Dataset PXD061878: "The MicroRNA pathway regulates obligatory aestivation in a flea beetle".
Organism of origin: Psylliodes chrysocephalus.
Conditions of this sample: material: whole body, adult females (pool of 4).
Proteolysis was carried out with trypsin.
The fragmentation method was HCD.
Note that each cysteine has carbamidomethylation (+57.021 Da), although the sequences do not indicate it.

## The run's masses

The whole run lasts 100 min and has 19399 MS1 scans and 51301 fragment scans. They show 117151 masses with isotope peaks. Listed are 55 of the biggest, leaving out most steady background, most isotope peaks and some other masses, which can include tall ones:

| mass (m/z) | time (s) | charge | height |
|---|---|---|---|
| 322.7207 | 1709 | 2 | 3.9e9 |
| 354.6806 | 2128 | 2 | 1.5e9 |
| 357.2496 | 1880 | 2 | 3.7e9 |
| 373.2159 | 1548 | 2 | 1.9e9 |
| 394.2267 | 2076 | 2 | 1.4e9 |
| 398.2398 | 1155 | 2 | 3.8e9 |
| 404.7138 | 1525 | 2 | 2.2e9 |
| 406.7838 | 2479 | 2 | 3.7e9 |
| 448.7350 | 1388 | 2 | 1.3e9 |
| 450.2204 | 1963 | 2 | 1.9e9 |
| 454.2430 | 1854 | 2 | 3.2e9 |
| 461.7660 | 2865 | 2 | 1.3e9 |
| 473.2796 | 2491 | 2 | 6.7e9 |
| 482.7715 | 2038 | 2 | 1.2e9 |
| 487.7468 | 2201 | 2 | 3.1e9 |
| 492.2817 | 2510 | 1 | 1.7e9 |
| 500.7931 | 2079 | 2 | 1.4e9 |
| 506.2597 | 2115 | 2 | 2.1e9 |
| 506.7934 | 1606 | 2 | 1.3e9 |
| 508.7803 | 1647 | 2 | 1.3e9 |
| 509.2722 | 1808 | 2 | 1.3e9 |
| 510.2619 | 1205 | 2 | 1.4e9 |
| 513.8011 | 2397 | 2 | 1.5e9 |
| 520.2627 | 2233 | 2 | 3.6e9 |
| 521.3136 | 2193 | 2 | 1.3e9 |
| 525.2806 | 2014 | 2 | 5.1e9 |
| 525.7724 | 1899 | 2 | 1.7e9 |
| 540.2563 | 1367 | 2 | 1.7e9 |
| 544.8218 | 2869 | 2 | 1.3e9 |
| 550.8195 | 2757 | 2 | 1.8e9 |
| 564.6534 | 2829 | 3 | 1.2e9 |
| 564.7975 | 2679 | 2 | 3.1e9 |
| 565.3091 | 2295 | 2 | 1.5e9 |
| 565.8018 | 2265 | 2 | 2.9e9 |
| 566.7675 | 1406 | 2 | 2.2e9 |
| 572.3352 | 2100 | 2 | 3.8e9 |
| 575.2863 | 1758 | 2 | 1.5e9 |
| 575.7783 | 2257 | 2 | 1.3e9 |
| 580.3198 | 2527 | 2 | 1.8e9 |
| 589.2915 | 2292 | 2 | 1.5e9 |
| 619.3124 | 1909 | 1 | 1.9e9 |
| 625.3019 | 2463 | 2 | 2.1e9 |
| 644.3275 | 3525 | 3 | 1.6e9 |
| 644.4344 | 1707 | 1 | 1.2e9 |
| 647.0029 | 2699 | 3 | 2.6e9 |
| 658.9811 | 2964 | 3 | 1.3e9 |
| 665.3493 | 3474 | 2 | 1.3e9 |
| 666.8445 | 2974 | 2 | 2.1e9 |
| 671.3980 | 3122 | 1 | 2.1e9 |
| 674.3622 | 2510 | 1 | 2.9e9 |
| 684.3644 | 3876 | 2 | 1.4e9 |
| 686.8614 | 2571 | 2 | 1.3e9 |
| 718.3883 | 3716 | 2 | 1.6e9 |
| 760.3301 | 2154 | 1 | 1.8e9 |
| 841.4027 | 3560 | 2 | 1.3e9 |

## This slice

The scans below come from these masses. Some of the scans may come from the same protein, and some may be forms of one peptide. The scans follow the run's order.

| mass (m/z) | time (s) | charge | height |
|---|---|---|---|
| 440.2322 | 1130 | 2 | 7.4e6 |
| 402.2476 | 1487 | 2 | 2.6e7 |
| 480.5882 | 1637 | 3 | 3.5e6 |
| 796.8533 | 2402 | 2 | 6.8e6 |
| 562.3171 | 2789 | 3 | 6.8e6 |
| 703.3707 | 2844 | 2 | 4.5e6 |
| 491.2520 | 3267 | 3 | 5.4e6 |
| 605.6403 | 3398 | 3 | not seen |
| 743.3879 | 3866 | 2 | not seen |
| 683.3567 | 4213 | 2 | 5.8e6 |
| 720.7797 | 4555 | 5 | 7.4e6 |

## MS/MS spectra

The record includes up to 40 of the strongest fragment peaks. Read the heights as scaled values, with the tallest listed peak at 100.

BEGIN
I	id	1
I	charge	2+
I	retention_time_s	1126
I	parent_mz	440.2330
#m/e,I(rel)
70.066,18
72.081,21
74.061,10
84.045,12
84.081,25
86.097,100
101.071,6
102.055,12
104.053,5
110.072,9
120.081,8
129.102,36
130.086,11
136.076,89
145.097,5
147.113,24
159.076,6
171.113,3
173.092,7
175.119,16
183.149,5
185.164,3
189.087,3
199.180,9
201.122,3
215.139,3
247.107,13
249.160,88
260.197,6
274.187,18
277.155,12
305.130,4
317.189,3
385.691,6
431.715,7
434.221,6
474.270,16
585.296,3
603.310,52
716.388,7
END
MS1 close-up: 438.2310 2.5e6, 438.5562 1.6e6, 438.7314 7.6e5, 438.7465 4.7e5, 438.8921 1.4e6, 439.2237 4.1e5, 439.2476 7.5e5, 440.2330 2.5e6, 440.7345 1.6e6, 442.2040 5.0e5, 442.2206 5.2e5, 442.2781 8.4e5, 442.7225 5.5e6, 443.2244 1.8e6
Assignment: YIEAEVR (firm, 99%)
Source protein: V-type proton ATPase subunit a (PSYICH_LOCUS10200, A0A9P0GHN4)
Labelled peaks:
  72.08 imm. V
  84.05 imm. E-H2O
  86.10 imm. L/I
  102.06 imm. E
  136.08 imm. Y
  175.12 y(1)
  249.16 a(2)
  274.19 y(2)
  277.16 b(2)
  431.72 p-NH3^2+
  474.27 y(4)
  585.30 y(5)-H2O
  603.31 y(5)
  716.39 y(6)

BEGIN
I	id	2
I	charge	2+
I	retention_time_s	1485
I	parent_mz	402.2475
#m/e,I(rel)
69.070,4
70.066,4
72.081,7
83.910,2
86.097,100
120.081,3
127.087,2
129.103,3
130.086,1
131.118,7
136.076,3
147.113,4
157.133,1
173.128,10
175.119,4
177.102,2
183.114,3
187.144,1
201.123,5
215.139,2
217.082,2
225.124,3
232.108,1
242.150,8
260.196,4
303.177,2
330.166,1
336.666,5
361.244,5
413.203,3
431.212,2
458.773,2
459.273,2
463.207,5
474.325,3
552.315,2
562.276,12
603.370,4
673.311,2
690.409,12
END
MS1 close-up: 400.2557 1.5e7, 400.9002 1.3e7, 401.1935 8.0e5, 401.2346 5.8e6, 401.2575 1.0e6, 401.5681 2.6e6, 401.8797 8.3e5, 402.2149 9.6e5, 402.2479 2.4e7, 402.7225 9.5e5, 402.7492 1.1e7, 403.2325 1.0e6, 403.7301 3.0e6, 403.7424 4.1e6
Assignment: SLEILTK (speculative, 20%); ISTELIK (speculative, 20%); VTEIITK (speculative, 20%); IESITIK (speculative, 10%); another sequence or form (speculative, 30%)
More than one peptide fits the precursor and some of the fragments.
Source protein: DUF7869 domain-containing protein (PSYICH_LOCUS3580, A0A9P0CPE4), if the peptide is right
Labelled peaks (best match):
  86.10 imm. L/I
  129.10 y(1)-H2O
  130.09 y(1)-NH3
  147.11 y(1)
  173.13 a(2)
  183.11 b(2)-H2O
  187.14 int. LT-CO
  201.12 b(2)
  215.14 int. LT
  330.17 b(3)
  361.24 y(3)
  474.33 y(4)
  603.37 y(5)

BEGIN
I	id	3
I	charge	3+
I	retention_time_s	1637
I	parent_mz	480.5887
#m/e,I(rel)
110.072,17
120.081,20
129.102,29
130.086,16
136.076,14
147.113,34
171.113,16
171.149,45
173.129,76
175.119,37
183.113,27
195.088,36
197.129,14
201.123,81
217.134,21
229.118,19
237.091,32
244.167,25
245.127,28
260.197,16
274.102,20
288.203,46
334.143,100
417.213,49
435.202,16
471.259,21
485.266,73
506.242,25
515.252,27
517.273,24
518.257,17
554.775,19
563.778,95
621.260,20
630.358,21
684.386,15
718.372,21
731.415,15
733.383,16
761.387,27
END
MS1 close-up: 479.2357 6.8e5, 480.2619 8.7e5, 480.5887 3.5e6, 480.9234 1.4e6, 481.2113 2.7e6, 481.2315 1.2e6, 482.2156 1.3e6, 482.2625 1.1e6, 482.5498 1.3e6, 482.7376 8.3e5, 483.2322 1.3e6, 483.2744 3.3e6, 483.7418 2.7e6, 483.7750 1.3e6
Assignment: SLIPTEDHTASIR (firm, 99%)
Source protein: V-type proton ATPase subunit a (PSYICH_LOCUS10200, A0A9P0GHN4)
Labelled peaks:
  110.07 imm. H
  173.13 a(2)
  175.12 y(1)
  183.11 b(2)-H2O
  201.12 b(2)
  288.20 y(2)
  506.24 y(9)-H2O^2+
  515.25 y(9)^2+
  554.78 y(10)-H2O^2+
  563.78 y(10)^2+

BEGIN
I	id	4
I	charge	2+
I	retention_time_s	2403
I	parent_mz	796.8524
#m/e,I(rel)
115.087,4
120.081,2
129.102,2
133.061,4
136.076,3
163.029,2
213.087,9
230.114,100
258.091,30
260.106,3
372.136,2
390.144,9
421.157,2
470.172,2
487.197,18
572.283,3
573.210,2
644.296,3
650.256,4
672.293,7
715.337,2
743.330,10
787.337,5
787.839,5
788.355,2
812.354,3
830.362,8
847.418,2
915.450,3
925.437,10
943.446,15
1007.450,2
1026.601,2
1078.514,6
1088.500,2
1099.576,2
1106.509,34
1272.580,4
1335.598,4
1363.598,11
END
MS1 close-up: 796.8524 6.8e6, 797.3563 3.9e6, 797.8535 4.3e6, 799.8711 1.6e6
Assignment: VCAGFHASLYPCPN (firm, 99%)
Source protein: V-type proton ATPase subunit a (PSYICH_LOCUS10200, A0A9P0GHN4)
Labelled peaks:
  120.08 imm. F
  133.06 y(1)
  136.08 imm. Y
  213.09 y(2)-NH3
  230.11 y(2)
  258.09 int. PC
  260.11 b(2)
  372.14 y(3)-H2O
  390.14 y(3)
  421.16 int. YPC
  470.17 y(4)-NH3
  487.20 y(4)
  644.30 a(6)
  650.26 y(5)
  672.29 b(6)
  715.34 a(7)
  743.33 b(7)
  812.35 b(8)-H2O
  830.36 b(8)
  915.45 a(9)
  925.44 b(9)-H2O
  943.45 b(9)
  1078.51 a(10)
  1088.50 b(10)-H2O
  1106.51 b(10)
  1335.60 a(12)
  1363.60 b(12)

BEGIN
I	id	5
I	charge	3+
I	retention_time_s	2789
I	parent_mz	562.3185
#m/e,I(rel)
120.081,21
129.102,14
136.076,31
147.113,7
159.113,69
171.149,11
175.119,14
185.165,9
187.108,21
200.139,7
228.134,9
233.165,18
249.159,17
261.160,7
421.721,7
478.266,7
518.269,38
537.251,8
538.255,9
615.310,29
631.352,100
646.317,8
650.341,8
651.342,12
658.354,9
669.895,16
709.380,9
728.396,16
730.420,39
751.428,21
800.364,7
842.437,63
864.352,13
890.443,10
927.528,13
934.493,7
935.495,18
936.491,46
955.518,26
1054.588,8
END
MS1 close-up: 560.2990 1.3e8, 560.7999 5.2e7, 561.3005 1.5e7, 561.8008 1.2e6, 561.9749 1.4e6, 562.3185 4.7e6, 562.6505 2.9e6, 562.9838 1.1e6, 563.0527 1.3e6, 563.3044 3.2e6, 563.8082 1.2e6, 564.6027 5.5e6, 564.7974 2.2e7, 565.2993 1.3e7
Assignment: TRLEDLNLVLNQTR (firm, 99%)
Source protein: V-type proton ATPase subunit a (PSYICH_LOCUS10200, A0A9P0GHN4)
Labelled peaks:
  175.12 y(1)
  200.14 int. LN-CO
  228.13 int. LN
  421.72 b(7)^2+
  478.27 b(8)^2+
  518.27 y(4)
  615.31 b(5)
  631.35 y(5)
  728.40 b(6)
  730.42 y(6)
  842.44 b(7)
  927.53 a(8)
  955.52 b(8)
  1054.59 b(9)

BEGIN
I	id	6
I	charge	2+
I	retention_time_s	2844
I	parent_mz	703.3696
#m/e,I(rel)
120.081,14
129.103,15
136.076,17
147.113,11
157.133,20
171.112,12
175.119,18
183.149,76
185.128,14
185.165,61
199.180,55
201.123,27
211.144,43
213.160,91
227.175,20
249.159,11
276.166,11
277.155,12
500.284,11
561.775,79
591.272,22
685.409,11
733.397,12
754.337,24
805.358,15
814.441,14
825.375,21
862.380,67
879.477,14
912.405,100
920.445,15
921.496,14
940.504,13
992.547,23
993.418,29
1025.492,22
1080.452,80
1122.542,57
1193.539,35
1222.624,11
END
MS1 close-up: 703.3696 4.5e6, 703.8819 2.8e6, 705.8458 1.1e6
Assignment: LGLPISAYGEETR (firm, 99%)
Source protein: Mitochondrial import inner membrane translocase subunit Tim21 (PSYICH_LOCUS9565, A0A9P0D2B7)
Labelled peaks:
  136.08 imm. Y
  171.11 b(2)
  175.12 y(1)
  276.17 y(2)
  561.78 y(10)^2+
  591.27 y(5)
  754.34 y(6)
  825.38 y(7)
  912.41 y(8)
  1025.49 y(9)
  1122.54 y(10)
Looks chimeric with: VLISMGGWNEGSR, charge 2, m/z 703.35; its peaks: b(2) 213.16, y(7) 805.36, y(8) 862.38, y(9) 993.42, y(10) 1080.45, y(11) 1193.54

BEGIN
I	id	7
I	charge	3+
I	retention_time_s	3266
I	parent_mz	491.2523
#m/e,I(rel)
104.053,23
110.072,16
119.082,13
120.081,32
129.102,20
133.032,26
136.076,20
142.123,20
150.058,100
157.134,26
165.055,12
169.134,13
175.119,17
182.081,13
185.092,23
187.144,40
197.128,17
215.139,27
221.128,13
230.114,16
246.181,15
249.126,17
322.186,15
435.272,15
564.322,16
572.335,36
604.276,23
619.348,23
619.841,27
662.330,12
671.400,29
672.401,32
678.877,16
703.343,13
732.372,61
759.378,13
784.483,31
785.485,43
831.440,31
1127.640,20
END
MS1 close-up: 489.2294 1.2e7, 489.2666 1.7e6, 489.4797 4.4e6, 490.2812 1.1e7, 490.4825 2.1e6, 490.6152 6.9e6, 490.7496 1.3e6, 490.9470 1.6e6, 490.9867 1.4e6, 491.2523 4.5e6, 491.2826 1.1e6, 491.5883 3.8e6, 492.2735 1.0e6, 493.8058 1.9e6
Assignment: HPFAFIPFGEGPR (fair, 70%); HPFAFLPFGEGPR (speculative, 20%)
I/L variants: identical fragment masses.
Source protein: Cytochrome P450 (PSYICH_LOCUS5035, A0A9P0CPW0)
Labelled peaks (best match):
  110.07 imm. H
  120.08 imm. F
  175.12 y(1)
  249.13 y(5)-H2O^2+
  662.33 y(6)
  759.38 y(7)

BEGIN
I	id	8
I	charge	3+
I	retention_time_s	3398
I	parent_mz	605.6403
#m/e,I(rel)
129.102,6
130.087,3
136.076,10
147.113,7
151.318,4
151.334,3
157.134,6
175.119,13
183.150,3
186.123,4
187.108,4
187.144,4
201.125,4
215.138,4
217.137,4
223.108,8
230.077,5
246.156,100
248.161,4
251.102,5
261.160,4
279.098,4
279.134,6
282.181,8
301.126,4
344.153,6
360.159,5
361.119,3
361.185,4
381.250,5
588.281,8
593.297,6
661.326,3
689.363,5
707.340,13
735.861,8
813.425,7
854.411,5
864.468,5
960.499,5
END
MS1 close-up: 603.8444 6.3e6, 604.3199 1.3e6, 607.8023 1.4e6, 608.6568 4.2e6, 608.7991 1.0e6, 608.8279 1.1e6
Assignment: AIYHTLNFFNMDVTK as its M+1 isotope (good, 90%)
Source protein: V-type proton ATPase subunit a (PSYICH_LOCUS10200, A0A9P0GHN4)
Labelled peaks:
  129.10 y(1)-H2O
  130.09 y(1)-NH3
  136.08 imm. Y
  147.11 y(1)
  157.13 a(2)
  248.16 y(2)
  361.12 int. NMD
  593.30 y(5)
  707.34 y(6)
  813.43 b(7)
  854.41 y(7)
  960.50 b(8)

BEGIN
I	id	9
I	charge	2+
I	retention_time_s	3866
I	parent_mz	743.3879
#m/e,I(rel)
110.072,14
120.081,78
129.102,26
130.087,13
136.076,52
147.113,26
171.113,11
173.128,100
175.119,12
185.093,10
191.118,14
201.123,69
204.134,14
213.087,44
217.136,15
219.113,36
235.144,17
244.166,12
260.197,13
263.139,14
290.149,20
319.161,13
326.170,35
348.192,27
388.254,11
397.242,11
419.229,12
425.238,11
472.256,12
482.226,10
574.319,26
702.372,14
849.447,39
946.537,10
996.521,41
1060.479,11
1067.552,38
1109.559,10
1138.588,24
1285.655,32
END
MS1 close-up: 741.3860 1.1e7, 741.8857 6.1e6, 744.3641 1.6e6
Assignment: TVFAAFFQGEQLK (firm, 99%)
Source protein: V-type proton ATPase subunit a (PSYICH_LOCUS10200, A0A9P0GHN4)
Labelled peaks:
  120.08 imm. F
  129.10 y(1)-H2O
  130.09 y(1)-NH3
  147.11 y(1)
  173.13 a(2)
  191.12 int. FA-CO
  201.12 b(2)
  219.11 int. FA
  260.20 y(2)
  290.15 int. FAA
  348.19 b(3)
  388.25 y(3)
  419.23 b(4)
  472.26 b(5)-H2O
  574.32 y(5)
  702.37 y(6)
  849.45 y(7)
  996.52 y(8)
  1067.55 y(9)
  1138.59 y(10)
  1285.66 y(11)

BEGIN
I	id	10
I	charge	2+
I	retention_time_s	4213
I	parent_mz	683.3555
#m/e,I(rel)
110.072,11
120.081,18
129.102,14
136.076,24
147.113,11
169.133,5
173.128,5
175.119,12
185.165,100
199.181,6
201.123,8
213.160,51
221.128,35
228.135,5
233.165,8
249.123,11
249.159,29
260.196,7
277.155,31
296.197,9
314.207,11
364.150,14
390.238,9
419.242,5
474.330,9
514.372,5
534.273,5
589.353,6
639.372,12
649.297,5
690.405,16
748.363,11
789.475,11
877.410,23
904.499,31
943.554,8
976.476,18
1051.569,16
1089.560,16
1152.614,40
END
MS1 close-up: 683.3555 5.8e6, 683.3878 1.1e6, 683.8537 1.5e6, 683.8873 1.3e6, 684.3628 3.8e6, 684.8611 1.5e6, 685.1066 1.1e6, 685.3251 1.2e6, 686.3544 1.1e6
Assignment: YLLVEVDDMLR (firm, 99%)
Source protein: Mitochondrial import inner membrane translocase subunit Tim21 (PSYICH_LOCUS9565, A0A9P0D2B7)
Labelled peaks:
  136.08 imm. Y
  175.12 y(1)
  249.16 a(2)
  277.16 b(2)
  390.24 b(3)
  419.24 y(3)
  534.27 y(4)
  649.30 y(5)
  748.36 y(6)
  877.41 y(7)
  976.48 y(8)
  1089.56 y(9)

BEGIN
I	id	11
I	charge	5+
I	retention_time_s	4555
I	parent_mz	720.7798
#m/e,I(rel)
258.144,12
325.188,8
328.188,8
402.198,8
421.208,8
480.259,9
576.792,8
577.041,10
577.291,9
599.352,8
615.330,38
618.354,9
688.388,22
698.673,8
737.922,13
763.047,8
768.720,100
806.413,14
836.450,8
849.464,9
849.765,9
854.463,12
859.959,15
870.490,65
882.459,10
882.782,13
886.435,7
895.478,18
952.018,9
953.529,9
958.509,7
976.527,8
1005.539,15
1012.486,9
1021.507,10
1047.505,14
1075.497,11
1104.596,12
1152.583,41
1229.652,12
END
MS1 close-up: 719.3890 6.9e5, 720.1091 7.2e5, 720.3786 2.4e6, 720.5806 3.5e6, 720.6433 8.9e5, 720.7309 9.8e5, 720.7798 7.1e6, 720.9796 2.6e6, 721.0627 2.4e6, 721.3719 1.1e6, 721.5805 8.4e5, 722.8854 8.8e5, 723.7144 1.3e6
Assignment: STVNPILEVVEIPIANHFEEHPPKDDFELLR as its M+2 isotope (good, 90%)
Source protein: Uncharacterized protein (PSYICH_LOCUS11264, A0A9P0D387)
Labelled peaks:
  325.19 int. NPI
  328.19 int. EVV
  402.20 b(4)
  615.33 y(10)^2+
  698.67 y(17)^3+
  768.72 y(19)^3+
  806.41 y(20)^3+
  836.45 b(8)-H2O
  854.46 b(8)
  882.46 y(22)^3+
  886.44 y(14)^2+
  953.53 b(9)
  1047.51 y(17)^2+
  1152.58 y(19)^2+
  1229.65 y(10)

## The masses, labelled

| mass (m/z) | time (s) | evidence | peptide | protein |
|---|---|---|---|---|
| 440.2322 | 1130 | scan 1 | YIEAEVR | V-type proton ATPase subunit a (A0A9P0GHN4) |
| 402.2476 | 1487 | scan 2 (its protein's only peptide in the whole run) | SLEILTK (only a guess) | DUF7869 domain-containing protein (A0A9P0CPE4), if the peptide is right (rests on one peptide) |
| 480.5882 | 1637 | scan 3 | SLIPTEDHTASIR | V-type proton ATPase subunit a (A0A9P0GHN4) |
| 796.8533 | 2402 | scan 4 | VCAGFHASLYPCPN | V-type proton ATPase subunit a (A0A9P0GHN4) |
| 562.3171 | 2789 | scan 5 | TRLEDLNLVLNQTR | V-type proton ATPase subunit a (A0A9P0GHN4) |
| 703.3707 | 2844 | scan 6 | LGLPISAYGEETR | Mitochondrial import inner membrane translocase subunit Tim21 (A0A9P0D2B7) |
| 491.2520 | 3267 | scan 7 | HPFAFIPFGEGPR (I or L uncertain) | Cytochrome P450 (A0A9P0CPW0) |
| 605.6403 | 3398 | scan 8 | AIYHTLNFFNMDVTK as its M+1 isotope | V-type proton ATPase subunit a (A0A9P0GHN4) |
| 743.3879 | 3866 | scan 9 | TVFAAFFQGEQLK | V-type proton ATPase subunit a (A0A9P0GHN4) |
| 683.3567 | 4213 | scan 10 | YLLVEVDDMLR | Mitochondrial import inner membrane translocase subunit Tim21 (A0A9P0D2B7) |
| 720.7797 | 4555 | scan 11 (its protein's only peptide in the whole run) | STVNPILEVVEIPIANHFEEHPPKDDFELLR as its M+2 isotope | Uncharacterized protein (A0A9P0D387) (rests on one peptide) |

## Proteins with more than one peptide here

- Scans 1, 3, 4, 5, 8 and 9: 6 peptides of V-type proton ATPase subunit a (PSYICH_LOCUS10200, A0A9P0GHN4). These scans cover residues 67-73, 155-167, 220-232, 238-251, 265-278 and 304-318 of its 857 residues.
- Scans 6 and 10: 2 peptides of Mitochondrial import inner membrane translocase subunit Tim21 (PSYICH_LOCUS9565, A0A9P0D2B7). These scans cover residues 118-130 and 182-192 of its 218 residues.